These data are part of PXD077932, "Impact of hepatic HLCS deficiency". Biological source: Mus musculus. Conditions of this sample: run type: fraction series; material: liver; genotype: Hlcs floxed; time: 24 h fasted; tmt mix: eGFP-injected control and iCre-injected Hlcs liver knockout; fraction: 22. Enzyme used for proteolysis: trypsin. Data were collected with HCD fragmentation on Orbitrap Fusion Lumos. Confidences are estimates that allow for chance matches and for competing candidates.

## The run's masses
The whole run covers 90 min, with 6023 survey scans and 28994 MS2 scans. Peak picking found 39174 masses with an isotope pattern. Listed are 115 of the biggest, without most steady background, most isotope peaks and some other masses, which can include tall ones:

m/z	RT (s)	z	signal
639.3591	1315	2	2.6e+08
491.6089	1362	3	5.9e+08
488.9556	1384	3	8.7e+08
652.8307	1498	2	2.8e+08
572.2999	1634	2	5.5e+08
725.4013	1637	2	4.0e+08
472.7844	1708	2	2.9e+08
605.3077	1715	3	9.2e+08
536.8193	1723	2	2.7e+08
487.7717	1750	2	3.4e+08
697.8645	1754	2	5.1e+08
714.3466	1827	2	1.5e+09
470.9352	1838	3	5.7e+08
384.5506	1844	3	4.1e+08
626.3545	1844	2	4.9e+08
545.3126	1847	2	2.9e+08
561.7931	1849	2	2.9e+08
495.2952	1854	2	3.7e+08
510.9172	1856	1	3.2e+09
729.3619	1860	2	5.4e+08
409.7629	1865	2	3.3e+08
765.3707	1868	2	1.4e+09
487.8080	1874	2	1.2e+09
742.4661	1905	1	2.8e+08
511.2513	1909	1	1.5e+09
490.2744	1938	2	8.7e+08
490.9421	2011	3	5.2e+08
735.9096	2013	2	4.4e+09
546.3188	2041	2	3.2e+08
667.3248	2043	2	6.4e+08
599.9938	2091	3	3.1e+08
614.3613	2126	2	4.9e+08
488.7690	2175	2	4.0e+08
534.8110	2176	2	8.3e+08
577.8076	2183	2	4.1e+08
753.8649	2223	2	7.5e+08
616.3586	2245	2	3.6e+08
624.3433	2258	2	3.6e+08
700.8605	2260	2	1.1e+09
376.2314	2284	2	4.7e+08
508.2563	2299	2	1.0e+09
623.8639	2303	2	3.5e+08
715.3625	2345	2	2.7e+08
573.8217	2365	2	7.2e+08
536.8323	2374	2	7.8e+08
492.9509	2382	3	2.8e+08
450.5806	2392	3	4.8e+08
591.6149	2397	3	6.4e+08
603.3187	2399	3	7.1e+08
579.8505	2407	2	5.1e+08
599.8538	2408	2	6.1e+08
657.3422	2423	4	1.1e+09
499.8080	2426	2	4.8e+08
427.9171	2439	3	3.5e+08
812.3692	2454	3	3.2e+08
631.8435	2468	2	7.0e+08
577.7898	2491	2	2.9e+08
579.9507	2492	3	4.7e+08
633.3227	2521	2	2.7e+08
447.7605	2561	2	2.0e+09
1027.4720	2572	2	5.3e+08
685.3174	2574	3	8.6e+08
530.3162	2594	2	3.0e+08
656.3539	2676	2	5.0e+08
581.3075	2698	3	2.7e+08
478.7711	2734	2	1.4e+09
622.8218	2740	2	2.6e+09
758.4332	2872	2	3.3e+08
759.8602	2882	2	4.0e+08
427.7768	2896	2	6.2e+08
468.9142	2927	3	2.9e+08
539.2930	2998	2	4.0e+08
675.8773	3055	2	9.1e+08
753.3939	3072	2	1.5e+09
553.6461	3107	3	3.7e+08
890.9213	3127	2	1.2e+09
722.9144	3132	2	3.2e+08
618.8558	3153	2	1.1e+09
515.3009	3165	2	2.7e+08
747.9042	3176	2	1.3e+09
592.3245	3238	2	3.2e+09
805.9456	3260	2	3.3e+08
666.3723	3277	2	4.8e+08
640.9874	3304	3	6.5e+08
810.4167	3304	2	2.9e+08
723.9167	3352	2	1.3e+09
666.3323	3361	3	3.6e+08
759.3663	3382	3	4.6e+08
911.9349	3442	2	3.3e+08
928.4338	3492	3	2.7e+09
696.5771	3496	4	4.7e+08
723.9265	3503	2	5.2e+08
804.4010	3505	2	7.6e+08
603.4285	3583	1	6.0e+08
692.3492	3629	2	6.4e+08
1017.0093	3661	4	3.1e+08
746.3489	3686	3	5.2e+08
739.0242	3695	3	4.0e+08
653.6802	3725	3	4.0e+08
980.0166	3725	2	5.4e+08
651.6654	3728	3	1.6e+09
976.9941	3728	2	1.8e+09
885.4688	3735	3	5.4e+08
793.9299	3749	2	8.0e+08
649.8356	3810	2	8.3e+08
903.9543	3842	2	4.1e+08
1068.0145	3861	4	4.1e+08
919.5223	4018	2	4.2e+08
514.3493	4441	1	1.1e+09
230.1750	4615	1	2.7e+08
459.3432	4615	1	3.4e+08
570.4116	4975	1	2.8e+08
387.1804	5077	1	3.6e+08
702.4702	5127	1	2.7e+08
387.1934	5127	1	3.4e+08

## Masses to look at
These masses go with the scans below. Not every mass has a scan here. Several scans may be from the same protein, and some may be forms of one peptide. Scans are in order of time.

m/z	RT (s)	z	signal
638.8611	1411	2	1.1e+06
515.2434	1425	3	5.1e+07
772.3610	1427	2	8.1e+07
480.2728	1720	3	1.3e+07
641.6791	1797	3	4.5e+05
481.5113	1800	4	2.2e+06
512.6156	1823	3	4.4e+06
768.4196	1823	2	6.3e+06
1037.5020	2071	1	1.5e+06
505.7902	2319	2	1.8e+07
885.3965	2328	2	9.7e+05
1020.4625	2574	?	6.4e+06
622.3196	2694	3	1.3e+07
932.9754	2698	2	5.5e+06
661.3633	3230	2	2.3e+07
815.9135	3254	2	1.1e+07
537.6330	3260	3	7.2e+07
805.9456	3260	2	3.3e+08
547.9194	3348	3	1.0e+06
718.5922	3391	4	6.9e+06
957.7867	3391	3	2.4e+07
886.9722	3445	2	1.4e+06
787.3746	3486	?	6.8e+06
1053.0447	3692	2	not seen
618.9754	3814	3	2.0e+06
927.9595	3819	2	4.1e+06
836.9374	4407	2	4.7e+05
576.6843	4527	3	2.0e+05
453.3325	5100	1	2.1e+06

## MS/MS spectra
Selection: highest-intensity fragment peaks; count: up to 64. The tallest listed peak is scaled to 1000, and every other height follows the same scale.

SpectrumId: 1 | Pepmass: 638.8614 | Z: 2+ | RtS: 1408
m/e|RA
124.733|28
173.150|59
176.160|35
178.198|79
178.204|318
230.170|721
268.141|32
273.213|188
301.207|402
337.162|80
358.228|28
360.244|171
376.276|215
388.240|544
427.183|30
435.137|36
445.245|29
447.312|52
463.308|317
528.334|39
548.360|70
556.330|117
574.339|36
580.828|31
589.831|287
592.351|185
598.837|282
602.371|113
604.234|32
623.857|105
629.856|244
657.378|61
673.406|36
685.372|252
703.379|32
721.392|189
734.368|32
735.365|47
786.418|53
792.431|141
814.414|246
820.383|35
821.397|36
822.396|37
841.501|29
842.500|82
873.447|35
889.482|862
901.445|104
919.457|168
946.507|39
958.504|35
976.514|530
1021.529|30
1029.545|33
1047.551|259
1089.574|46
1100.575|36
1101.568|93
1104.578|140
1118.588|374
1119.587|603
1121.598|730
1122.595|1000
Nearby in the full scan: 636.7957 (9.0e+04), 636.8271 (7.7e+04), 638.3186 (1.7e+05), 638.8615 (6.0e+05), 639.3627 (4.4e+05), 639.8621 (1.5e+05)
Match: [TMT6plex]-ASPAEESK[TMT6plex] [99%]
Protein: OTU domain-containing protein 3 (Otud3, B1AZ99)
What each peak is: 376.28 (y1 +K[TMT6plex]); 463.31 (y2 +S); 592.35 (y3 +E); 721.39 (y4 +E); 792.43 (y5 +A); 889.48 (y6 +P); 445.25 (y6++); 976.51 (y7 +S); 301.21 (b1 +[TMT6plex]-A); 388.24 (b2 +S); 556.33 (b4 +PA); 685.37 (b5 +E); 814.41 (b6 +E); 901.45 (b7 +S); 574.34 (y3-H2O); 703.38 (y4-H2O); 958.50 (y7-H2O); 273.21 (a1); 360.24 (a2); 528.33 (a4); 657.38 (a5); 786.42 (a6); 873.45 (a7); 629.86 (precursor-H2O++); 427.18 (internal-PAEE); 230.17 (whole tag)

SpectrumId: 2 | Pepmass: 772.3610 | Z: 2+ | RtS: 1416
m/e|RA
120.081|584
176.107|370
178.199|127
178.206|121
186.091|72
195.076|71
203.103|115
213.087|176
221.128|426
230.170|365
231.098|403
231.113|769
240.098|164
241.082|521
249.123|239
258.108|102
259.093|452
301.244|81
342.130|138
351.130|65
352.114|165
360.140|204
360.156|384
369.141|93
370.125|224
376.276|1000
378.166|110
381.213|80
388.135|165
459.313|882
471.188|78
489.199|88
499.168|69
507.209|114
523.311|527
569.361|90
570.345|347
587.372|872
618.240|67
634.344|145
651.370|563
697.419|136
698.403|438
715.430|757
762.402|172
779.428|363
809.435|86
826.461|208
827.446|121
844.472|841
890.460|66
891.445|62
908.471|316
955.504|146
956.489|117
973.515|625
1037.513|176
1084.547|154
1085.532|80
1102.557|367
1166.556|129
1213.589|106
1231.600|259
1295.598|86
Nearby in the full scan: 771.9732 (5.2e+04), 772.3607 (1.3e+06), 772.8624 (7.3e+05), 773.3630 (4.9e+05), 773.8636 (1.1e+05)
Match: FTEEEEQQM[Oxidation]K[TMT6plex] [99%]
Protein: Proline dehydrogenase 1, mitochondrial (Prodh, Q9WU79)
What each peak is: 376.28 (y1 +K[TMT6plex]); 523.31 (y2 +M[Oxidation]); 651.37 (y3 +Q); 779.43 (y4 +Q); 908.47 (y5 +E); 1037.51 (y6 +E); 1166.56 (y7 +E); 1295.60 (y8 +E); 249.12 (b2 +FT); 378.17 (b3 +E); 507.21 (b4 +E); 459.31 (y2-CH4SO); 587.37 (y3-CH4SO); 634.34 (y3-NH3); 715.43 (y4-CH4SO); 762.40 (y4-NH3); 844.47 (y5-CH4SO); 890.46 (y5-H2O); 891.45 (y5-NH3); 973.52 (y6-CH4SO); 1102.56 (y7-CH4SO); 1231.60 (y8-CH4SO); 231.11 (b2-H2O); 360.16 (b3-H2O); 489.20 (b4-H2O); 618.24 (b5-H2O); 221.13 (a2); 342.13 (internal-TEE-H2O); 360.14 (internal-TEE); 370.13 (internal-EEE-H2O); 388.14 (internal-EEE); 120.08 (Imm-F); 230.17 (whole tag)

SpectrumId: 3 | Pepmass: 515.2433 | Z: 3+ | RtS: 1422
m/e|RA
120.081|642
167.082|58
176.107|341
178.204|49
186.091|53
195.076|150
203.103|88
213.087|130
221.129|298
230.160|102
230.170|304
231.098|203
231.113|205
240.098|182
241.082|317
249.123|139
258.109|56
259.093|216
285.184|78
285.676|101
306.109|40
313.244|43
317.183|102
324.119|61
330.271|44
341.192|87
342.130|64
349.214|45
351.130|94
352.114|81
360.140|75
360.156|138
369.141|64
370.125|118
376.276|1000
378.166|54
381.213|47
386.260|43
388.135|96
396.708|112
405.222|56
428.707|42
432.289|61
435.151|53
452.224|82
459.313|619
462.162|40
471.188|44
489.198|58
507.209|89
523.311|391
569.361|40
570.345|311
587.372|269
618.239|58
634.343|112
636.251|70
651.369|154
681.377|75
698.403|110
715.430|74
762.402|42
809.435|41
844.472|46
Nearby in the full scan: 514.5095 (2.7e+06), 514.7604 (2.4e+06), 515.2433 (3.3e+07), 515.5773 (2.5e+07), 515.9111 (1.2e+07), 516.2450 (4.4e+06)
Same neutral mass as scan 2, at another charge and at about the same time. Shared peaks include that scan's b2, b3, b4, y1, y2 and y3.
Match: FTEEEEQQM[Oxidation]K[TMT6plex] [99%]
Protein: Proline dehydrogenase 1, mitochondrial (Prodh, Q9WU79)
What each peak is: 376.28 (y1 +K[TMT6plex]); 523.31 (y2 +M[Oxidation]); 651.37 (y3 +Q); 249.12 (b2 +FT); 378.17 (b3 +E); 507.21 (b4 +E); 636.25 (b5 +E); 459.31 (y2-CH4SO); 587.37 (y3-CH4SO); 634.34 (y3-NH3); 715.43 (y4-CH4SO); 762.40 (y4-NH3); 844.47 (y5-CH4SO); 231.11 (b2-H2O); 360.16 (b3-H2O); 489.20 (b4-H2O); 618.24 (b5-H2O); 221.13 (a2); 342.13 (internal-TEE-H2O); 360.14 (internal-TEE); 370.13 (internal-EEE-H2O); 388.14 (internal-EEE); 120.08 (Imm-F); 230.17 (whole tag)

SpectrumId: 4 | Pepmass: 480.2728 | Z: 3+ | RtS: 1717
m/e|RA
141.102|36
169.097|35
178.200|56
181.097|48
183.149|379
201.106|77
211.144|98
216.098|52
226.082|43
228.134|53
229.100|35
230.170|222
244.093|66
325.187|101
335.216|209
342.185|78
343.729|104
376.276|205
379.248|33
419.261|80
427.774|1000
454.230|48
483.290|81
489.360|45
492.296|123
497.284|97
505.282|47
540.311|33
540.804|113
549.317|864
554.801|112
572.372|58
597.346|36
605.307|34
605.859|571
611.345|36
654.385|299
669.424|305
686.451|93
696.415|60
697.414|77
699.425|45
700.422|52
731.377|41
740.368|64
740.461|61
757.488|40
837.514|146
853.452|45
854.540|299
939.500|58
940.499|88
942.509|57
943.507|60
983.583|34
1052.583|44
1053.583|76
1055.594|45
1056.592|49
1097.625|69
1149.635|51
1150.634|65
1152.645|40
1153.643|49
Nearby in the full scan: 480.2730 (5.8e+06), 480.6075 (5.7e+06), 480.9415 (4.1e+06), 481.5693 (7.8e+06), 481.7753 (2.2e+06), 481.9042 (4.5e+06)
Match: MPINEPAPGRK[TMT6plex] [99%]
Protein: 4-hydroxyphenylpyruvate dioxygenase (Hpd, P49429)
What each peak is: 376.28 (y1 +K[TMT6plex]); 686.45 (y4 +PGR); 343.73 (y4++); 757.49 (y5 +A); 379.25 (y5++); 854.54 (y6 +P); 427.77 (y6++); 983.58 (y7 +E); 492.30 (y7++); 1097.63 (y8 +N); 549.32 (y8++); 605.86 (y9++ +I); 654.39 (y10++ +P); 229.10 (b2 +MP); 342.19 (b3 +I); 572.37 (y3-NH3); 669.42 (y4-NH3); 335.22 (y4-NH3++); 740.46 (y5-NH3); 837.51 (y6-NH3); 419.26 (y6-NH3++); 483.29 (y7-H2O++); 540.31 (y8-H2O++); 540.80 (y8-NH3++); 597.35 (y9-NH3++); 201.11 (a2); 141.10 (internal-PA-CO); 169.10 (internal-PA); 183.15 (internal-PI-CO); 211.14 (internal-PI); 216.10 (internal-NE-CO); 226.08 (internal-NE-H2O); 228.13 (internal-IN); 244.09 (internal-NE); 325.19 (internal-PIN); 454.23 (internal-PINE); 230.17 (whole tag)

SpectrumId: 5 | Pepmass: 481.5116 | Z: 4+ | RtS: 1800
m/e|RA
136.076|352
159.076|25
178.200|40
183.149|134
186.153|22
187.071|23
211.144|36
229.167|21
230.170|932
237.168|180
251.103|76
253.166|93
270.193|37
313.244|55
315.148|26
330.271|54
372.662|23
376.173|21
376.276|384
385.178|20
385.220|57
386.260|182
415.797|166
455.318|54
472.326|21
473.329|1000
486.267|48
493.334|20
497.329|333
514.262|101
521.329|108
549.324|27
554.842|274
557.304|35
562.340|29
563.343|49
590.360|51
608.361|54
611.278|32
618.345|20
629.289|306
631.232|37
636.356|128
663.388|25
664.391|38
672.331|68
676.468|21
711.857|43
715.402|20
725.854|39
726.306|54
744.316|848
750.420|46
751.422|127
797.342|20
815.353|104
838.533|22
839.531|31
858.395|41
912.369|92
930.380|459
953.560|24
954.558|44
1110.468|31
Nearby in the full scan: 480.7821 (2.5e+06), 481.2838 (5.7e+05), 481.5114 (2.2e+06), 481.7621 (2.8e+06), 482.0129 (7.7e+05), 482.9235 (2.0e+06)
Match: LRDEDDADYK[TMT6plex]PK[TMT6plex] [99%]
Protein: DNA topoisomerase 1 (Top1, Q04750)
What each peak is: 376.28 (y1 +K[TMT6plex]); 473.33 (y2 +P); 237.17 (y2++); 415.80 (y3++ +K[TMT6plex]); 497.33 (y4++ +Y); 554.84 (y5++ +D); 590.36 (y6++ +A); 270.19 (b2 +LR); 385.22 (b3 +D); 514.26 (b4 +E); 629.29 (b5 +D); 315.15 (b5++); 744.32 (b6 +D); 372.66 (b6++); 815.35 (b7 +A); 930.38 (b8 +D); 725.85 (b10++ +YK[TMT6plex]); 455.32 (y2-H2O); 253.17 (b2-NH3); 611.28 (b5-H2O); 726.31 (b6-H2O); 797.34 (b7-H2O); 912.37 (b8-H2O); 486.27 (a4); 159.08 (internal-DA-CO); 187.07 (internal-DA); 493.33 (internal-YK[TMT6plex]-CO); 521.33 (internal-YK[TMT6plex]); 636.36 (internal-DYK[TMT6plex]); 136.08 (Imm-Y); 230.17 (whole tag)

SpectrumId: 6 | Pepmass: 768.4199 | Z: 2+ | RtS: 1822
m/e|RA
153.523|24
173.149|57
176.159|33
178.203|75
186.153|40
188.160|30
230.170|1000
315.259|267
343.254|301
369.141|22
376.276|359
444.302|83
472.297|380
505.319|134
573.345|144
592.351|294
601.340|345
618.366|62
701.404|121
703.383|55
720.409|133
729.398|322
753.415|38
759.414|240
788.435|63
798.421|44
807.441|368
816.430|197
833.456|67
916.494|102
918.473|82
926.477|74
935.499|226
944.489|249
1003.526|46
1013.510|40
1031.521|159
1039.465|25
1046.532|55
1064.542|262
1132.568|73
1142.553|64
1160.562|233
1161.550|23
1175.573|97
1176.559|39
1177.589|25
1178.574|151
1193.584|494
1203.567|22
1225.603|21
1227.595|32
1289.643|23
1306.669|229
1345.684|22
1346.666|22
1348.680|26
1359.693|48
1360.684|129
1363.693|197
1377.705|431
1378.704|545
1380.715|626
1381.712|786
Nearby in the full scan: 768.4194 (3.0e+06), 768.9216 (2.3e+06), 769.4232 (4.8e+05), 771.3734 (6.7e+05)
Match: [TMT6plex]-IEEQSQSEK[TMT6plex] [99%]
Protein: Ceramide transfer protein (Cert1, Q9EQG9)
What each peak is: 376.28 (y1 +K[TMT6plex]); 505.32 (y2 +E); 592.35 (y3 +S); 720.41 (y4 +Q); 807.44 (y5 +S); 935.50 (y6 +Q); 1064.54 (y7 +E); 1193.58 (y8 +E); 343.25 (b1 +[TMT6plex]-I); 472.30 (b2 +E); 601.34 (b3 +E); 729.40 (b4 +Q); 816.43 (b5 +S); 944.49 (b6 +Q); 1031.52 (b7 +S); 1160.56 (b8 +E); 703.38 (y4-NH3); 918.47 (y6-NH3); 1046.53 (y7-H2O); 1175.57 (y8-H2O); 1176.56 (y8-NH3); 798.42 (b5-H2O); 926.48 (b6-H2O); 1013.51 (b7-H2O); 1142.55 (b8-H2O); 315.26 (a1); 444.30 (a2); 573.35 (a3); 701.40 (a4); 788.44 (a5); 916.49 (a6); 1003.53 (a7); 1132.57 (a8); 759.41 (precursor-H2O++); 230.17 (whole tag)

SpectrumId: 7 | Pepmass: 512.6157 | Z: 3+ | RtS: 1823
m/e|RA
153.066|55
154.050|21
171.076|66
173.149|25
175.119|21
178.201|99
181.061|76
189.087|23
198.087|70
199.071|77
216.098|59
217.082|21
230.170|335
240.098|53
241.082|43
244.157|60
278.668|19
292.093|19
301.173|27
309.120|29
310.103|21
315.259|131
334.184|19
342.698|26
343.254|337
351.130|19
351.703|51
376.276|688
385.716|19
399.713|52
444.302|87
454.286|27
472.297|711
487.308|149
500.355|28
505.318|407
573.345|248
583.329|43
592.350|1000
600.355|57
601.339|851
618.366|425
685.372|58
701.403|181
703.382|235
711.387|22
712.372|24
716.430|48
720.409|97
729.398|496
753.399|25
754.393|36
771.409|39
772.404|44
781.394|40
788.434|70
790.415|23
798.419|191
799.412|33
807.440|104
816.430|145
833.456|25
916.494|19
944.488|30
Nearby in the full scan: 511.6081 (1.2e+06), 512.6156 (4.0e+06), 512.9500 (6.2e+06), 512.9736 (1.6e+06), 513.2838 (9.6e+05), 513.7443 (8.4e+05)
Same neutral mass as scan 6, at another charge and at about the same time. Shared peaks include that scan's b4, b5, b6, y1, y2, y3, y4 and y5.
Match: [TMT6plex]-IEEQSQSEK[TMT6plex] [99%]
Protein: Ceramide transfer protein (Cert1, Q9EQG9)
What each peak is: 376.28 (y1 +K[TMT6plex]); 505.32 (y2 +E); 592.35 (y3 +S); 720.41 (y4 +Q); 807.44 (y5 +S); 343.25 (b1 +[TMT6plex]-I); 472.30 (b2 +E); 601.34 (b3 +E); 729.40 (b4 +Q); 816.43 (b5 +S); 944.49 (b6 +Q); 487.31 (y2-H2O); 244.16 (y2-H2O++); 703.38 (y4-NH3); 351.70 (y4-H2O++); 790.42 (y5-NH3); 454.29 (b2-H2O); 583.33 (b3-H2O); 711.39 (b4-H2O); 712.37 (b4-NH3); 798.42 (b5-H2O); 315.26 (a1); 444.30 (a2); 573.35 (a3); 701.40 (a4); 788.43 (a5); 916.49 (a6); 189.09 (internal-SE-CO); 198.09 (internal-QS-H2O); 199.07 (internal-SE-H2O); 216.10 (internal-QS); 217.08 (internal-SE); 230.17 (whole tag)

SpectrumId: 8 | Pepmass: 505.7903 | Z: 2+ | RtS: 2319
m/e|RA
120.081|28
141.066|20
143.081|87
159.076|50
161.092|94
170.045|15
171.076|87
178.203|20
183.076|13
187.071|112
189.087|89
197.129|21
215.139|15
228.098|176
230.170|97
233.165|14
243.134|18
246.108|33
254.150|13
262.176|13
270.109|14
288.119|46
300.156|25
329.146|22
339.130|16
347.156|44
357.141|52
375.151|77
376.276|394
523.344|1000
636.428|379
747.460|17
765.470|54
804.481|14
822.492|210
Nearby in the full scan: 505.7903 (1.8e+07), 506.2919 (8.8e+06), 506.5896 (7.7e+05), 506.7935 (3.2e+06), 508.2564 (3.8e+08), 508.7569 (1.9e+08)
Match: STGEIFK[TMT6plex] [99%]
Protein: Calpastatin (Cast, P51125)
What each peak is: 376.28 (y1 +K[TMT6plex]); 523.34 (y2 +F); 636.43 (y3 +I); 765.47 (y4 +E); 822.49 (y5 +G); 189.09 (b2 +ST); 246.11 (b3 +G); 375.15 (b4 +E); 747.46 (y4-H2O); 804.48 (y5-H2O); 171.08 (b2-H2O); 228.10 (b3-H2O); 357.14 (b4-H2O); 161.09 (a2); 347.16 (a4); 141.07 (internal-TG-H2O); 159.08 (internal-TG); 187.07 (internal-GE); 215.14 (internal-EI-CO); 243.13 (internal-EI); 270.11 (internal-TGE-H2O); 288.12 (internal-TGE); 300.16 (internal-GEI); 120.08 (Imm-F); 230.17 (whole tag)

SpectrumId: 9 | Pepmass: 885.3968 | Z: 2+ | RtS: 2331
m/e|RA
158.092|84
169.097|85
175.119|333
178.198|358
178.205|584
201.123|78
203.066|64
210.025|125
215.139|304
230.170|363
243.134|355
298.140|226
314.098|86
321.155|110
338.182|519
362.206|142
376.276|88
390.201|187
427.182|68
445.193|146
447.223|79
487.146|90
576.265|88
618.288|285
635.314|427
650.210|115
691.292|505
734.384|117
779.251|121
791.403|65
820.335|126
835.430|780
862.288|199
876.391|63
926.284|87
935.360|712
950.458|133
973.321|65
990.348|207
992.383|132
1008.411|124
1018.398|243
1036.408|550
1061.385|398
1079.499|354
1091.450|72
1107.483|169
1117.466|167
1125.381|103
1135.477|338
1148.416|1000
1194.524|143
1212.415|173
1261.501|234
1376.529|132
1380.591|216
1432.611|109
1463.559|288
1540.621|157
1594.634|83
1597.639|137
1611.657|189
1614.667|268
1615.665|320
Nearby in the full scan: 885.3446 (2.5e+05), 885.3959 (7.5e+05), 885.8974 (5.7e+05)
Match: [TMT6plex]-C[Carbamidomethyl]GEDEDTVPAEYR [99%]
Protein: Calpastatin (Cast, P51125)
What each peak is: 175.12 (y1 +R); 338.18 (y2 +Y); 635.31 (y5 +PAE); 734.38 (y6 +V); 835.43 (y7 +T); 950.46 (y8 +D); 1079.50 (y9 +E); 1194.52 (y10 +D); 1380.59 (y12 +GE); 390.20 (b1 +[TMT6plex]-C[Carbamidomethyl]); 447.22 (b2 +G); 576.27 (b3 +E); 691.29 (b4 +D); 820.34 (b5 +E); 935.36 (b6 +D); 1036.41 (b7 +T); 1135.48 (b8 +V); 1432.61 (b11 +PAE); 158.09 (y1-NH3); 321.16 (y2-NH3); 618.29 (y5-NH3); 1018.40 (b7-H2O); 1117.47 (b8-H2O); 362.21 (a1); 1008.41 (a7); 1107.48 (a8); 876.39 (precursor-H2O++); 169.10 (internal-PA); 201.12 (internal-TV); 298.14 (internal-PAE); 445.19 (internal-EDTV); 230.17 (whole tag)

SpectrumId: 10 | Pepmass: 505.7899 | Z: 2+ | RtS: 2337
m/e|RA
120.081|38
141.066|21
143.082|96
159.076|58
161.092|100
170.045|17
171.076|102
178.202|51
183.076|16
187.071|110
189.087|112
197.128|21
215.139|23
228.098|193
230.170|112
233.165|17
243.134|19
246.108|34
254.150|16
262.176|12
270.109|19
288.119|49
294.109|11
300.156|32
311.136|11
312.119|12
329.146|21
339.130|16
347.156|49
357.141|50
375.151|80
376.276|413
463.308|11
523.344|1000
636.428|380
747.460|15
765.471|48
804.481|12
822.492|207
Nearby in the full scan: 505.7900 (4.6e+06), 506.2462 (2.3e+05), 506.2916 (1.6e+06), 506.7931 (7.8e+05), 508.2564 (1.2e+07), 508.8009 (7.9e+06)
Same precursor as scan 8 and at about the same time. Shared peaks include scan 8's b2, b3, b4, y1, y2, y3, y4 and y5.
Match: STGEIFK[TMT6plex] [99%]
Protein: Calpastatin (Cast, P51125)
What each peak is: 376.28 (y1 +K[TMT6plex]); 523.34 (y2 +F); 636.43 (y3 +I); 765.47 (y4 +E); 822.49 (y5 +G); 189.09 (b2 +ST); 246.11 (b3 +G); 375.15 (b4 +E); 747.46 (y4-H2O); 804.48 (y5-H2O); 171.08 (b2-H2O); 228.10 (b3-H2O); 357.14 (b4-H2O); 161.09 (a2); 347.16 (a4); 141.07 (internal-TG-H2O); 159.08 (internal-TG); 187.07 (internal-GE); 215.14 (internal-EI-CO); 243.13 (internal-EI); 270.11 (internal-TGE-H2O); 288.12 (internal-TGE); 300.16 (internal-GEI); 120.08 (Imm-F); 230.17 (whole tag)

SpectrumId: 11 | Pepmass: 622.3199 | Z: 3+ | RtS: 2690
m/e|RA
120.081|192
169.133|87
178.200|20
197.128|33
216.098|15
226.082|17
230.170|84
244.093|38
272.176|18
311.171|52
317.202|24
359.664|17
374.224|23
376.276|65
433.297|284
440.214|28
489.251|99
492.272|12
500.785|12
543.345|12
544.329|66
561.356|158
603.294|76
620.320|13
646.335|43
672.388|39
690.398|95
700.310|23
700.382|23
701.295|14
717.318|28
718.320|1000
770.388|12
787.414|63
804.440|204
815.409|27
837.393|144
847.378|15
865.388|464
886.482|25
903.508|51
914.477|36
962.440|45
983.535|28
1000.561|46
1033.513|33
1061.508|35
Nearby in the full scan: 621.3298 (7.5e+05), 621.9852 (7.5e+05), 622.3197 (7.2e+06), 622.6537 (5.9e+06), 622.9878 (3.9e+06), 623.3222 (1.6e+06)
Match: [TMT6plex]-SGDNDFPVNEQGK[TMT6plex] [99%]
Protein: Aldo-keto reductase family 1 member C13 (Akr1c13, Q8VC28)
What each peak is: 376.28 (y1 +K[TMT6plex]); 433.30 (y2 +G); 561.36 (y3 +Q); 690.40 (y4 +E); 804.44 (y5 +N); 903.51 (y6 +V); 1000.56 (y7 +P); 500.79 (y7++); 317.20 (b1 +[TMT6plex]-S); 374.22 (b2 +G); 489.25 (b3 +D); 603.29 (b4 +N); 718.32 (b5 +D); 865.39 (b6 +F); 962.44 (b7 +P); 1061.51 (b8 +V); 543.35 (y3-H2O); 544.33 (y3-NH3); 672.39 (y4-H2O); 787.41 (y5-NH3); 886.48 (y6-NH3); 983.54 (y7-NH3); 492.27 (y7-NH3++); 700.31 (b5-H2O); 701.30 (b5-NH3); 847.38 (b6-H2O); 837.39 (a6); 1033.51 (a8); 169.13 (internal-PV-CO); 197.13 (internal-PV); 216.10 (internal-NE-CO); 226.08 (internal-NE-H2O); 244.09 (internal-NE); 311.17 (internal-PVN); 440.21 (internal-PVNE); 120.08 (Imm-F); 230.17 (whole tag)

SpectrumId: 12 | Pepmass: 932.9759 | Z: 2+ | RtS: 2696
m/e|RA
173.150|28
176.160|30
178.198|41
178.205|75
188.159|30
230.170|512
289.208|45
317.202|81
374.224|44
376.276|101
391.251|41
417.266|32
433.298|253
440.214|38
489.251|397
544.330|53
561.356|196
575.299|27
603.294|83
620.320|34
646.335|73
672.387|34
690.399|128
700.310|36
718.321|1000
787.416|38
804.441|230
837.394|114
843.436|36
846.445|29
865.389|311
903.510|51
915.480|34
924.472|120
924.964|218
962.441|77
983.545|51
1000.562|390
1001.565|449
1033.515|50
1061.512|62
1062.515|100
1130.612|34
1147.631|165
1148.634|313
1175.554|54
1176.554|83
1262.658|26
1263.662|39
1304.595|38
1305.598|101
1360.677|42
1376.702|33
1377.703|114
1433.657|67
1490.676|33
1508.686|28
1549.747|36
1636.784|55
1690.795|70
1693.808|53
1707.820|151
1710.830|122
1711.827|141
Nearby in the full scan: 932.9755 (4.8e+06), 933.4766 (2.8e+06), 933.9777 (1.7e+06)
The same neutral mass as scan 11, at another charge and at about the same time. Recurring here: scan 11's b8, y1, y2, y3, y4, y5, y6 and y7.
Match: [TMT6plex]-SGDNDFPVNEQGK[TMT6plex] [99%]
Protein: Aldo-keto reductase family 1 member C13 (Akr1c13, Q8VC28)
What each peak is: 376.28 (y1 +K[TMT6plex]); 433.30 (y2 +G); 561.36 (y3 +Q); 690.40 (y4 +E); 804.44 (y5 +N); 903.51 (y6 +V); 1000.56 (y7 +P); 1147.63 (y8 +F); 1262.66 (y9 +D); 1376.70 (y10 +N); 317.20 (b1 +[TMT6plex]-S); 374.22 (b2 +G); 489.25 (b3 +D); 603.29 (b4 +N); 718.32 (b5 +D); 865.39 (b6 +F); 962.44 (b7 +P); 1061.51 (b8 +V); 1175.55 (b9 +N); 1304.60 (b10 +E); 544.33 (y3-NH3); 672.39 (y4-H2O); 787.42 (y5-NH3); 983.55 (y7-NH3); 1130.61 (y8-NH3); 700.31 (b5-H2O); 289.21 (a1); 575.30 (a4); 837.39 (a6); 1033.52 (a8); 924.47 (precursor-NH3++); 440.21 (internal-PVNE); 230.17 (whole tag); 1001.57 (y7 13C); 1263.66 (y9 13C)

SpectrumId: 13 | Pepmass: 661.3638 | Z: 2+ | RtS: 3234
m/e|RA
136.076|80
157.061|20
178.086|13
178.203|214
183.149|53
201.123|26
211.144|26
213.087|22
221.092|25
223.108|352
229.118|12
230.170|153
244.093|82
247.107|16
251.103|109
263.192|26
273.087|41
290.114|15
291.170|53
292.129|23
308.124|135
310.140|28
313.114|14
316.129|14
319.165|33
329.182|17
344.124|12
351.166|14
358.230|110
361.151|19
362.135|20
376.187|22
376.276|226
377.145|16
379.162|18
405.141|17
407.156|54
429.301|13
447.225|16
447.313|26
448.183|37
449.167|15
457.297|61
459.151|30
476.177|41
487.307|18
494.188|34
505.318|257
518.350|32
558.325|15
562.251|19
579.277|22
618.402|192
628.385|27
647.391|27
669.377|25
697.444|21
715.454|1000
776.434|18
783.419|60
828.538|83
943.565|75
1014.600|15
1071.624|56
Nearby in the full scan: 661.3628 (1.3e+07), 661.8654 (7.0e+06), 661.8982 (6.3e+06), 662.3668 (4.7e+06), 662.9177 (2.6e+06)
Match: SYGADLPLEK[TMT6plex] [99%]
Protein: Peroxisomal acyl-coenzyme A oxidase 3 (Acox3, Q9EPL9)
What each peak is: 376.28 (y1 +K[TMT6plex]); 505.32 (y2 +E); 618.40 (y3 +L); 715.45 (y4 +P); 828.54 (y5 +L); 943.57 (y6 +D); 1014.60 (y7 +A); 1071.62 (y8 +G); 251.10 (b2 +SY); 308.12 (b3 +G); 379.16 (b4 +A); 494.19 (b5 +D); 487.31 (y2-H2O); 697.44 (y4-H2O); 290.11 (b3-H2O); 361.15 (b4-H2O); 476.18 (b5-H2O); 223.11 (a2); 351.17 (a4); 183.15 (internal-LP-CO); 201.12 (internal-DL-CO); 211.14 (internal-LP); 221.09 (internal-YG); 229.12 (internal-DL); 244.09 (internal-GAD); 292.13 (internal-YGA); 407.16 (internal-YGAD); 136.08 (Imm-Y); 230.17 (whole tag)

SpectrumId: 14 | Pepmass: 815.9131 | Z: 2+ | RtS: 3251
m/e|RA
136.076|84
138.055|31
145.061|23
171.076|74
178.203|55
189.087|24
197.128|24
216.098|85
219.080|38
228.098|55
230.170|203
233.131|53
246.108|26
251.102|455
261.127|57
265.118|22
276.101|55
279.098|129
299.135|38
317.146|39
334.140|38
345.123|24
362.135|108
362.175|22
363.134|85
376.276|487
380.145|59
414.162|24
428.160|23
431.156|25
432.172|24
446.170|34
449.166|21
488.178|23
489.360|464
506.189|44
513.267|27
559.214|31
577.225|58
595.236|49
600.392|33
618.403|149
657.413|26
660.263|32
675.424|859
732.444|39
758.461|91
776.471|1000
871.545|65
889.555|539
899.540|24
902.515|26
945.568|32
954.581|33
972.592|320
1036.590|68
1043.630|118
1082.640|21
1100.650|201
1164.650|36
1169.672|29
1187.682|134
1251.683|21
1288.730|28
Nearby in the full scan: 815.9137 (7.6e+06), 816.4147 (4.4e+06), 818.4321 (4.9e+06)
Match: DYTSGAM[Oxidation]LTGELK[TMT6plex] [99%]
Protein: Tryptophan--tRNA ligase, cytoplasmic (Wars1, P32921)
What each peak is: 376.28 (y1 +K[TMT6plex]); 489.36 (y2 +L); 618.40 (y3 +E); 675.42 (y4 +G); 776.47 (y5 +T); 889.56 (y6 +L); 1036.59 (y7 +M[Oxidation]); 1164.65 (y9 +GA); 1251.68 (y10 +S); 279.10 (b2 +DY); 380.15 (b3 +T); 595.24 (b6 +SGA); 600.39 (y3-H2O); 657.41 (y4-H2O); 758.46 (y5-H2O); 871.55 (y6-H2O); 972.59 (y7-CH4SO); 1043.63 (y8-CH4SO); 1100.65 (y9-CH4SO); 1187.68 (y10-CH4SO); 1288.73 (y11-CH4SO); 362.14 (b3-H2O); 449.17 (b4-H2O); 506.19 (b5-H2O); 577.23 (b6-H2O); 251.10 (a2); 145.06 (internal-SG); 171.08 (internal-TS-H2O); 189.09 (internal-TS); 216.10 (internal-SGA); 219.08 (internal-AM[Oxidation]); 228.10 (internal-TSG-H2O); 233.13 (internal-M[Oxidation]L-CO); 246.11 (internal-TSG); 261.13 (internal-M[Oxidation]L); 265.12 (internal-YT); 276.10 (internal-GAM[Oxidation]); 317.15 (internal-TSGA); 362.18 (internal-M[Oxidation]LT); 363.13 (internal-SGAM[Oxidation]); 136.08 (Imm-Y); 230.17 (whole tag)

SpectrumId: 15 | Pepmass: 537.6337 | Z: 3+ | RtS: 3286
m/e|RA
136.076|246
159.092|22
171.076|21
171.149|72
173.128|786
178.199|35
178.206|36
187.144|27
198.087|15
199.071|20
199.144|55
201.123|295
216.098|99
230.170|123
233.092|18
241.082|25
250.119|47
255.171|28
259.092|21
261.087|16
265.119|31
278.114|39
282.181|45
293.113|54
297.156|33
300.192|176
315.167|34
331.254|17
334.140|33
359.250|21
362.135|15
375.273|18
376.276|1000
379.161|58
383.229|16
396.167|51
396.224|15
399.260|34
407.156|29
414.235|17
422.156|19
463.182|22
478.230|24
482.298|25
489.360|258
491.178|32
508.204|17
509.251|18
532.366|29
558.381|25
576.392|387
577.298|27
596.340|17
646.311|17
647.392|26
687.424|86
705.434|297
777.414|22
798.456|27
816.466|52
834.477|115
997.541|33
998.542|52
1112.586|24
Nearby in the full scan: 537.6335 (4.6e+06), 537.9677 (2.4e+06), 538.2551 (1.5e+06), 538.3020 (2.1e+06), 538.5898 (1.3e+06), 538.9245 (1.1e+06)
Match: SIVVTNYEESIK[TMT6plex] [99%]
Protein: 4-hydroxyphenylpyruvate dioxygenase (Hpd, P49429)
What each peak is: 376.28 (y1 +K[TMT6plex]); 489.36 (y2 +I); 576.39 (y3 +S); 705.43 (y4 +E); 834.48 (y5 +E); 997.54 (y6 +Y); 201.12 (b2 +SI); 300.19 (b3 +V); 399.26 (b4 +V); 777.41 (b7 +TNY); 359.25 (y1-NH3); 558.38 (y3-H2O); 687.42 (y4-H2O); 816.47 (y5-H2O); 282.18 (b3-H2O); 482.30 (b5-H2O); 596.34 (b6-H2O); 173.13 (a2); 171.15 (internal-VV-CO); 198.09 (internal-TN-H2O); 199.14 (internal-VV); 216.10 (internal-TN); 241.08 (internal-EE-H2O); 250.12 (internal-NY-CO); 259.09 (internal-EE); 265.12 (internal-YE-CO); 278.11 (internal-NY); 293.11 (internal-YE); 297.16 (internal-VTN-H2O); 315.17 (internal-VTN); 379.16 (internal-TNY); 407.16 (internal-NYE); 414.24 (internal-VVTN); 422.16 (internal-YEE); 478.23 (internal-VTNY); 508.20 (internal-TNYE); 136.08 (Imm-Y); 230.17 (whole tag)

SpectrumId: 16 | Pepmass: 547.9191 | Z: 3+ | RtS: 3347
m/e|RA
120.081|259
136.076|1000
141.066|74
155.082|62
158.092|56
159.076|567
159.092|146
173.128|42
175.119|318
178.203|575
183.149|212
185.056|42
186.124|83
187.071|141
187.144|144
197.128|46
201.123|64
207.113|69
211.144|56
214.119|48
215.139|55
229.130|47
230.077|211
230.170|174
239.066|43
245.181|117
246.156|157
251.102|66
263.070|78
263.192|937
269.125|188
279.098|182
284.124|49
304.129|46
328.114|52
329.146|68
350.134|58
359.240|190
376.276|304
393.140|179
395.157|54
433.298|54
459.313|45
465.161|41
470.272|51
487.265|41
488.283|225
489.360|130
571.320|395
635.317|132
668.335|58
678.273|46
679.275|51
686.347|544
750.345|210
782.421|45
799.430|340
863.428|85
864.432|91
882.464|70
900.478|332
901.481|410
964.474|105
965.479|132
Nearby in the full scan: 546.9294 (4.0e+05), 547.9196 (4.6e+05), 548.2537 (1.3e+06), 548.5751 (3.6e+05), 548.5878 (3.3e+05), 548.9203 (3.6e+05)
Match: DAYDNVTLDM[Oxidation]ELAR [99%]
Protein: Proline dehydrogenase 1, mitochondrial (Prodh, Q9WU79)
What each peak is: 175.12 (y1 +R); 246.16 (y2 +A); 359.24 (y3 +L); 488.28 (y4 +E); 635.32 (y5 +M[Oxidation]); 750.35 (y6 +D); 863.43 (y7 +L); 964.47 (y8 +T); 187.07 (b2 +DA); 350.13 (b3 +Y); 465.16 (b4 +D); 678.27 (b6 +NV); 158.09 (y1-NH3); 229.13 (y2-NH3); 470.27 (y4-H2O); 571.32 (y5-CH4SO); 686.35 (y6-CH4SO); 799.43 (y7-CH4SO); 900.48 (y8-CH4SO); 159.08 (a2); 329.15 (internal-DNV); 393.14 (internal-YDN); 136.08 (Imm-Y); 864.43 (y7 13C)

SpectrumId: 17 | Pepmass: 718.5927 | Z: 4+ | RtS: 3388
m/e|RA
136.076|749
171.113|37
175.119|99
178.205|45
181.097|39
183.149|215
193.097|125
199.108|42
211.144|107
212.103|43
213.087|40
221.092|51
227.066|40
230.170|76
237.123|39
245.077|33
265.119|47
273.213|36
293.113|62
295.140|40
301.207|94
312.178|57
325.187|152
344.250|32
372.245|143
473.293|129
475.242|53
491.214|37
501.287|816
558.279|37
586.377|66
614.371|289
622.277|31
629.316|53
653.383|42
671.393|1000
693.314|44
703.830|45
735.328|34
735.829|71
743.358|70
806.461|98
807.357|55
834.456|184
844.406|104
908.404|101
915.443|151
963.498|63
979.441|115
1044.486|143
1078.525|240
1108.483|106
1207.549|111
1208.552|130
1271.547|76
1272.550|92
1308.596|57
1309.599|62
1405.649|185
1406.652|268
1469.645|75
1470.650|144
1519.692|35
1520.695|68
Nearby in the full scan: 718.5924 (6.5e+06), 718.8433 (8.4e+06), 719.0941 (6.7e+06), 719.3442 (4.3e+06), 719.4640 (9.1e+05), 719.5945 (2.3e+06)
Match: [TMT6plex]-AAEIGYEDPINPTYEATNAM[Oxidation]YHR [99%]
Protein: Proline dehydrogenase 1, mitochondrial (Prodh, Q9WU79)
What each peak is: 175.12 (y1 +R); 312.18 (y2 +H); 475.24 (y3 +Y); 622.28 (y4 +M[Oxidation]); 693.31 (y5 +A); 807.36 (y6 +N); 908.40 (y7 +T); 979.44 (y8 +A); 1108.48 (y9 +E); 1271.55 (y10 +Y); 1469.65 (y12 +PT); 735.33 (y12++); 301.21 (b1 +[TMT6plex]-A); 372.25 (b2 +A); 501.29 (b3 +E); 614.37 (b4 +I); 671.39 (b5 +G); 834.46 (b6 +Y); 963.50 (b7 +E); 1078.53 (b8 +D); 558.28 (y4-CH4SO); 629.32 (y5-CH4SO); 743.36 (y6-CH4SO); 844.41 (y7-CH4SO); 915.44 (y8-CH4SO); 1044.49 (y9-CH4SO); 1207.55 (y10-CH4SO); 1308.60 (y11-CH4SO); 1405.65 (y12-CH4SO); 1519.69 (y13-CH4SO); 653.38 (b5-H2O); 273.21 (a1); 344.25 (a2); 473.29 (a3); 586.38 (a4); 806.46 (a6); 171.11 (internal-IG); 181.10 (internal-PT-H2O); 183.15 (internal-PI-CO); 193.10 (internal-GY-CO); 199.11 (internal-PT); 211.14 (internal-PI); 212.10 (internal-NP); 213.09 (internal-DP); 221.09 (internal-GY); 227.07 (internal-ED-H2O); 237.12 (internal-TY-CO); 245.08 (internal-ED); 265.12 (internal-TY); 293.11 (internal-YE); 325.19 (internal-PIN); 491.21 (internal-PTYE); 136.08 (Imm-Y); 230.17 (whole tag); 1208.55 (y10-CH4SO 13C); 1272.55 (y10 13C); 1309.60 (y11-CH4SO 13C); 1406.65 (y12-CH4SO 13C)

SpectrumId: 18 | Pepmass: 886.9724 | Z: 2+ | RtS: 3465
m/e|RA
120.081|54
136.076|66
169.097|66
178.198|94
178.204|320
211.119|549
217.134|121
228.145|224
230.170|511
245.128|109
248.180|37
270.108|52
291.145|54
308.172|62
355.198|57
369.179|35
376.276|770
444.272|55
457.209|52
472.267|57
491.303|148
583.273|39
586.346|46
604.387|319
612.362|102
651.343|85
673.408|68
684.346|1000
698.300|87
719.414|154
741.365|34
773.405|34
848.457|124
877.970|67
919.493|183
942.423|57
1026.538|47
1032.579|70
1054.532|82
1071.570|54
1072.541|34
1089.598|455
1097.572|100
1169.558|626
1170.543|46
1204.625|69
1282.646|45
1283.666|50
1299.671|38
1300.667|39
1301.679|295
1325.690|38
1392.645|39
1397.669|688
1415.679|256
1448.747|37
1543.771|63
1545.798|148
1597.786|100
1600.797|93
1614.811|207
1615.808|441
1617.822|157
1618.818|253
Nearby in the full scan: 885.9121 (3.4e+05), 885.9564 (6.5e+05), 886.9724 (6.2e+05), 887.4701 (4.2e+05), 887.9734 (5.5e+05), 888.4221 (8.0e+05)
Match: ARPFPDGLAEDIDK[TMT6plex] [99%]
Protein: Elongation factor 2 (Eef2, P58252)
What each peak is: 376.28 (y1 +K[TMT6plex]); 491.30 (y2 +D); 604.39 (y3 +I); 719.41 (y4 +D); 848.46 (y5 +E); 919.49 (y6 +A); 1032.58 (y7 +L); 1089.60 (y8 +G); 1204.63 (y9 +D); 1301.68 (y10 +P); 651.34 (y10++); 1448.75 (y11 +F); 1545.80 (y12 +P); 773.41 (y12++); 228.15 (b2 +AR); 472.27 (b4 +PF); 684.35 (b6 +PD); 741.37 (b7 +G); 1054.53 (b10 +LAE); 1169.56 (b11 +D); 1282.65 (b12 +I); 1397.67 (b13 +D); 1283.67 (y10-H2O); 211.12 (b2-NH3); 308.17 (b3-NH3); 444.27 (a4); 1026.54 (a10); 877.97 (precursor-H2O++); 217.13 (internal-PF-CO); 245.13 (internal-PF); 270.11 (internal-PDG); 457.21 (internal-PFPD); 583.27 (internal-PDGLAE); 120.08 (Imm-F); 230.17 (whole tag)

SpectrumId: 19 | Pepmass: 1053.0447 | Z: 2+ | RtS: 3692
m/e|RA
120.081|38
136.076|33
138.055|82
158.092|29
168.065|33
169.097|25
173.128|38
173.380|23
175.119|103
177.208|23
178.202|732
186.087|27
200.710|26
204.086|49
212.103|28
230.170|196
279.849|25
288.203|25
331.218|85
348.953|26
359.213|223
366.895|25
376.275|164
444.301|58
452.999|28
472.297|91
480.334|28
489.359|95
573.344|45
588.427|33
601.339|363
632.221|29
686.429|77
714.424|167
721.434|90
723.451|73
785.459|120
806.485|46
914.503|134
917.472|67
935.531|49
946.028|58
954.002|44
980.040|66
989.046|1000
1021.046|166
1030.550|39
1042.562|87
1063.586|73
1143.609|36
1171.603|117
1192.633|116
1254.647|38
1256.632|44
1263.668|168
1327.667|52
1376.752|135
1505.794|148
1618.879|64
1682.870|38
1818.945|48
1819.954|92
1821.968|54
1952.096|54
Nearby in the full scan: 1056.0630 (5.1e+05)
Match: [TMT6plex]-EIEIAEQEM[Oxidation]PALM[Oxidation]ALR [99%]
Protein: Putative adenosylhomocysteinase 3 (Ahcyl2, Q68FL4)
What each peak is: 175.12 (y1 +R); 288.20 (y2 +L); 359.21 (b1 +[TMT6plex]-E); 472.30 (b2 +I); 601.34 (b3 +E); 714.42 (b4 +I); 785.46 (b5 +A); 914.50 (b6 +E); 1042.56 (b7 +Q); 1171.60 (b8 +E); 158.09 (y1-NH3); 723.45 (y7-CH4SO); 1256.63 (y11-CH4SO); 1327.67 (y12-CH4SO); 1682.87 (y15-CH4SO); 1254.65 (b9-CH4SO); 331.22 (a1); 444.30 (a2); 573.34 (a3); 686.43 (a4); 1143.61 (a8); 1021.05 (precursor-CH4SO++); 230.17 (whole tag)

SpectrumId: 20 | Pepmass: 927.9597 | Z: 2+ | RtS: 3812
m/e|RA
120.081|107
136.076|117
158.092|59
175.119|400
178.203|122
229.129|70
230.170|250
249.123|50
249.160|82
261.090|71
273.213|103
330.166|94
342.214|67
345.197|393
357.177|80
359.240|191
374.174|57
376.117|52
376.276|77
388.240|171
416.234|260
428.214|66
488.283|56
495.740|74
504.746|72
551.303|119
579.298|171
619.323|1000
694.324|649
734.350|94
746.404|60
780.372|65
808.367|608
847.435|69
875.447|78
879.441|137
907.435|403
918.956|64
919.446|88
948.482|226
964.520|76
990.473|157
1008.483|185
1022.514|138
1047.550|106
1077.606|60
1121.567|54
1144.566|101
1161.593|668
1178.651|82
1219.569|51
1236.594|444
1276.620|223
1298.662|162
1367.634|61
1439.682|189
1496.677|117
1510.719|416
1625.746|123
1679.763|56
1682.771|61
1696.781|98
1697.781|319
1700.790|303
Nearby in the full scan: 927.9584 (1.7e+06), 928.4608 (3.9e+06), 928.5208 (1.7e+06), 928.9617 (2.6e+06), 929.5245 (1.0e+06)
Relative to scan 16, the neutral mass is about 213.17 Da heavier. The peaks in common include that scan's y1, y3 and y4.
Match: [TMT6plex]-DAYDNVTLDMELAR [99%]
Protein: Proline dehydrogenase 1, mitochondrial (Prodh, Q9WU79)
What each peak is: 175.12 (y1 +R); 359.24 (y3 +LA); 488.28 (y4 +E); 619.32 (y5 +M); 734.35 (y6 +D); 847.44 (y7 +L); 948.48 (y8 +T); 1047.55 (y9 +V); 1161.59 (y10 +N); 1276.62 (y11 +D); 1439.68 (y12 +Y); 1510.72 (y13 +A); 345.20 (b1 +[TMT6plex]-D); 416.23 (b2 +A); 579.30 (b3 +Y); 694.32 (b4 +D); 808.37 (b5 +N); 907.44 (b6 +V); 1008.48 (b7 +T); 1121.57 (b8 +L); 1236.59 (b9 +D); 1367.63 (b10 +M); 1496.68 (b11 +E); 158.09 (y1-NH3); 229.13 (y2-NH3); 342.21 (y3-NH3); 1144.57 (y10-NH3); 990.47 (b7-H2O); 1219.57 (b9-NH3); 388.24 (a2); 551.30 (a3); 780.37 (a5); 879.44 (a6); 918.96 (precursor-H2O++); 919.45 (precursor-NH3++); 261.09 (internal-ME); 330.17 (internal-TLD); 374.17 (internal-MEL); 376.12 (internal-DME); 136.08 (Imm-Y); 230.17 (whole tag)

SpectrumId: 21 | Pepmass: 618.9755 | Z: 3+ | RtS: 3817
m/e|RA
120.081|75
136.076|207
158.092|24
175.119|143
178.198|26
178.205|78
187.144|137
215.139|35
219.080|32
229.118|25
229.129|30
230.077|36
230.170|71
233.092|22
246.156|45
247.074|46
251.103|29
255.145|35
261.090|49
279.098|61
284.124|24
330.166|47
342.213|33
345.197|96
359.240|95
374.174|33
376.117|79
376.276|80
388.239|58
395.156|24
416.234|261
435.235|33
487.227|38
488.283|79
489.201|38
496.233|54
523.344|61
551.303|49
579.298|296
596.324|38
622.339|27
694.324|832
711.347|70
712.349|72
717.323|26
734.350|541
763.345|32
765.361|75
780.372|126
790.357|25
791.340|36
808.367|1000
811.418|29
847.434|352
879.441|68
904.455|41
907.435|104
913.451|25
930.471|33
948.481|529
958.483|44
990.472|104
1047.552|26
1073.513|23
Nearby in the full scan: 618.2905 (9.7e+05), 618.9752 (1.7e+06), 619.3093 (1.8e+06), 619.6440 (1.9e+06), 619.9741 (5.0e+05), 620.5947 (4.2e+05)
Same neutral mass as scan 20, at another charge and at about the same time. Shared peaks include scan 20's b6, y1, y3, y4, y6, y7, y8 and y9.
Match: [TMT6plex]-DAYDNVTLDMELAR [99%]
Protein: Proline dehydrogenase 1, mitochondrial (Prodh, Q9WU79)
What each peak is: 175.12 (y1 +R); 246.16 (y2 +A); 359.24 (y3 +L); 488.28 (y4 +E); 734.35 (y6 +DM); 847.43 (y7 +L); 948.48 (y8 +T); 1047.55 (y9 +V); 345.20 (b1 +[TMT6plex]-D); 416.23 (b2 +A); 579.30 (b3 +Y); 694.32 (b4 +D); 808.37 (b5 +N); 907.44 (b6 +V); 158.09 (y1-NH3); 229.13 (y2-NH3); 342.21 (y3-NH3); 717.32 (y6-NH3); 930.47 (y8-H2O); 790.36 (b5-H2O); 791.34 (b5-NH3); 990.47 (b7-H2O); 388.24 (a2); 551.30 (a3); 780.37 (a5); 879.44 (a6); 187.14 (internal-TL-CO); 215.14 (internal-TL); 219.08 (internal-DM-CO); 229.12 (internal-LD); 230.08 (internal-DN); 247.07 (internal-DM); 251.10 (internal-YD-CO); 261.09 (internal-ME); 279.10 (internal-YD); 330.17 (internal-TLD); 374.17 (internal-MEL); 376.12 (internal-DME); 489.20 (internal-LDME); 136.08 (Imm-Y); 230.17 (whole tag)

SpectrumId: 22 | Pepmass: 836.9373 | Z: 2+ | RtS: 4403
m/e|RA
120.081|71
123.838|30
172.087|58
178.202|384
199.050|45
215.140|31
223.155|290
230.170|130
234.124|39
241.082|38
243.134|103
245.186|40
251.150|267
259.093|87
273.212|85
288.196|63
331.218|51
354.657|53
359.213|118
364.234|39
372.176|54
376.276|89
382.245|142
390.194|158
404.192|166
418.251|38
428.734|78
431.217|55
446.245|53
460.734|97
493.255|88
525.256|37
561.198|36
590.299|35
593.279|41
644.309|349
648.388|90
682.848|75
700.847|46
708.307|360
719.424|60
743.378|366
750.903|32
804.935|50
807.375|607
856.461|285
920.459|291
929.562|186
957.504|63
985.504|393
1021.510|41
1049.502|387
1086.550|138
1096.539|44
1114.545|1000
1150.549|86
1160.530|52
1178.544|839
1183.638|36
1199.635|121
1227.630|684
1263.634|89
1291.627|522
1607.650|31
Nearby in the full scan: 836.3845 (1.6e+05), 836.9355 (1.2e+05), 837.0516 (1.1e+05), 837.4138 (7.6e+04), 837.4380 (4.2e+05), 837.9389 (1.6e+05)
Match: [TMT6plex]-ESM[Oxidation]DVLEELHIL [99%]
Protein: 4-hydroxyphenylpyruvate dioxygenase (Hpd, P49429)
What each peak is: 245.19 (y2 +IL); 382.25 (y3 +H); 1227.63 (y10); 359.21 (b1 +[TMT6plex]-E); 446.25 (b2 +S); 593.28 (b3 +M[Oxidation]); 708.31 (b4 +D); 807.38 (b5 +V); 920.46 (b6 +L); 1049.50 (b7 +E); 1178.54 (b8 +E); 1291.63 (b9 +L); 364.23 (y3-H2O); 644.31 (b4-CH4SO); 743.38 (b5-CH4SO); 856.46 (b6-CH4SO); 985.50 (b7-CH4SO); 1114.55 (b8-CH4SO); 1160.53 (b8-H2O); 331.22 (a1); 418.25 (a2); 1021.51 (a7); 1150.55 (a8); 1263.63 (a9); 804.94 (precursor-CH4SO++); 215.14 (internal-LE-CO); 223.16 (internal-LH-CO); 241.08 (internal-EE-H2O); 243.13 (internal-LE); 251.15 (internal-LH); 259.09 (internal-EE); 372.18 (internal-LEE); 230.17 (whole tag)

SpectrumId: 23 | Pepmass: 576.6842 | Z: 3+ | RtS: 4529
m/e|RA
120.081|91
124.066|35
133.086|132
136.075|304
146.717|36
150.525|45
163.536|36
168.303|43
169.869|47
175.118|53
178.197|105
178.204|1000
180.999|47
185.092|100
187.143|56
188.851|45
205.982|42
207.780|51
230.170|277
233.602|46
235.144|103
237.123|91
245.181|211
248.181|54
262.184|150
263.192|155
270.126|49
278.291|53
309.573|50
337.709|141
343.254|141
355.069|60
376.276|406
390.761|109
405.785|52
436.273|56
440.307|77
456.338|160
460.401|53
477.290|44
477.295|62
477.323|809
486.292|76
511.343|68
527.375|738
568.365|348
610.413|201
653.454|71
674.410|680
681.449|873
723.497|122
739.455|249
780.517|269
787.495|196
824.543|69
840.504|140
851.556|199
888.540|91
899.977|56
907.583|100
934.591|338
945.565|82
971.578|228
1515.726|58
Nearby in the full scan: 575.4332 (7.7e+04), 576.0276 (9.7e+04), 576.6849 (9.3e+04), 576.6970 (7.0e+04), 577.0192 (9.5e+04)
Match: [TMT6plex]-LLAM[Oxidation]LTTYVTK[TMT6plex] [99%]
Protein: Protein C19orf12 homolog (Q8WUR0)
What each peak is: 376.28 (y1 +K[TMT6plex]); 477.32 (y2 +T); 739.46 (y4 +YV); 840.50 (y5 +T); 343.25 (b1 +[TMT6plex]-L); 456.34 (b2 +L); 527.38 (b3 +A); 674.41 (b4 +M[Oxidation]); 787.50 (b5 +L); 888.54 (b6 +T); 610.41 (b4-CH4SO); 723.50 (b5-CH4SO); 824.54 (b6-CH4SO); 971.58 (b7-H2O); 136.08 (Imm-Y); 230.17 (whole tag)

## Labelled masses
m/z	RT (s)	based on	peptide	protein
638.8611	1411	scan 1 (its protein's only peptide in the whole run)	[TMT6plex]-ASPAEESK[TMT6plex]	Otud3 (rests on one peptide)
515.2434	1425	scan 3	FTEEEEQQM[Oxidation]K[TMT6plex]	Prodh
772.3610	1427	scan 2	FTEEEEQQM[Oxidation]K[TMT6plex]	Prodh
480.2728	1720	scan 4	MPINEPAPGRK[TMT6plex]	Hpd
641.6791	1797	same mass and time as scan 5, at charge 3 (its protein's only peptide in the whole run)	LRDEDDADYK[TMT6plex]PK[TMT6plex]	Top1 (rests on one peptide)
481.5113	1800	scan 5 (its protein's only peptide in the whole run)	LRDEDDADYK[TMT6plex]PK[TMT6plex]	Top1 (rests on one peptide)
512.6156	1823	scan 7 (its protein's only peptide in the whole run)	[TMT6plex]-IEEQSQSEK[TMT6plex]	Cert1 (rests on one peptide)
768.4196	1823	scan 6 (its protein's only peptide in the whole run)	[TMT6plex]-IEEQSQSEK[TMT6plex]	Cert1 (rests on one peptide)
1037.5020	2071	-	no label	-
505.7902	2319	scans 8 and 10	STGEIFK[TMT6plex]	Cast
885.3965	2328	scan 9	[TMT6plex]-C[Carbamidomethyl]GEDEDTVPAEYR	Cast
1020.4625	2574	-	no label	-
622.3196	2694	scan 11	[TMT6plex]-SGDNDFPVNEQGK[TMT6plex]	Akr1c13
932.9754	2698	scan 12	[TMT6plex]-SGDNDFPVNEQGK[TMT6plex]	Akr1c13
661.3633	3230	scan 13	SYGADLPLEK[TMT6plex]	Acox3
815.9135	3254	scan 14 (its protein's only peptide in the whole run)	DYTSGAM[Oxidation]LTGELK[TMT6plex]	Wars1 (rests on one peptide)
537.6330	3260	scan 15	SIVVTNYEESIK[TMT6plex]	Hpd
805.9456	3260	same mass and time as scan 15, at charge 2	SIVVTNYEESIK[TMT6plex]	Hpd
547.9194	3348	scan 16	DAYDNVTLDM[Oxidation]ELAR	Prodh
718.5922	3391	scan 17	[TMT6plex]-AAEIGYEDPINPTYEATNAM[Oxidation]YHR	Prodh
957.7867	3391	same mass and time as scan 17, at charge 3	[TMT6plex]-AAEIGYEDPINPTYEATNAM[Oxidation]YHR	Prodh
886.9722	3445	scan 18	ARPFPDGLAEDIDK[TMT6plex]	Eef2
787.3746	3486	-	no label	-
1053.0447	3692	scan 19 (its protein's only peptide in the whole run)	[TMT6plex]-EIEIAEQEM[Oxidation]PALM[Oxidation]ALR	Ahcyl2 (rests on one peptide)
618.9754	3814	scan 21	[TMT6plex]-DAYDNVTLDMELAR	Prodh
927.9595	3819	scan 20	[TMT6plex]-DAYDNVTLDMELAR	Prodh
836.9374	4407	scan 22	[TMT6plex]-ESM[Oxidation]DVLEELHIL	Hpd
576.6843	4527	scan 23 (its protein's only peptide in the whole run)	[TMT6plex]-LLAM[Oxidation]LTTYVTK[TMT6plex]	Protein C19orf12 homolog (Q8WUR0) (rests on one peptide)
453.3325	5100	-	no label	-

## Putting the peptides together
- Scans 2, 3, 16, 17, 20 and 21: 3 peptides of Proline dehydrogenase 1, mitochondrial (Prodh, Q9WU79). These scans cover residues 347-356, 417-430 and 453-475 of its 599 residues.
- Scans 4, 15 and 22: 3 peptides of 4-hydroxyphenylpyruvate dioxygenase (Hpd, P49429). These scans cover residues 226-248 and 312-323 of its 393 residues.
- Scans 8, 9 and 10: 2 peptides of Calpastatin (Cast, P51125). These scans cover residues 335-341 and 408-420 of its 788 residues.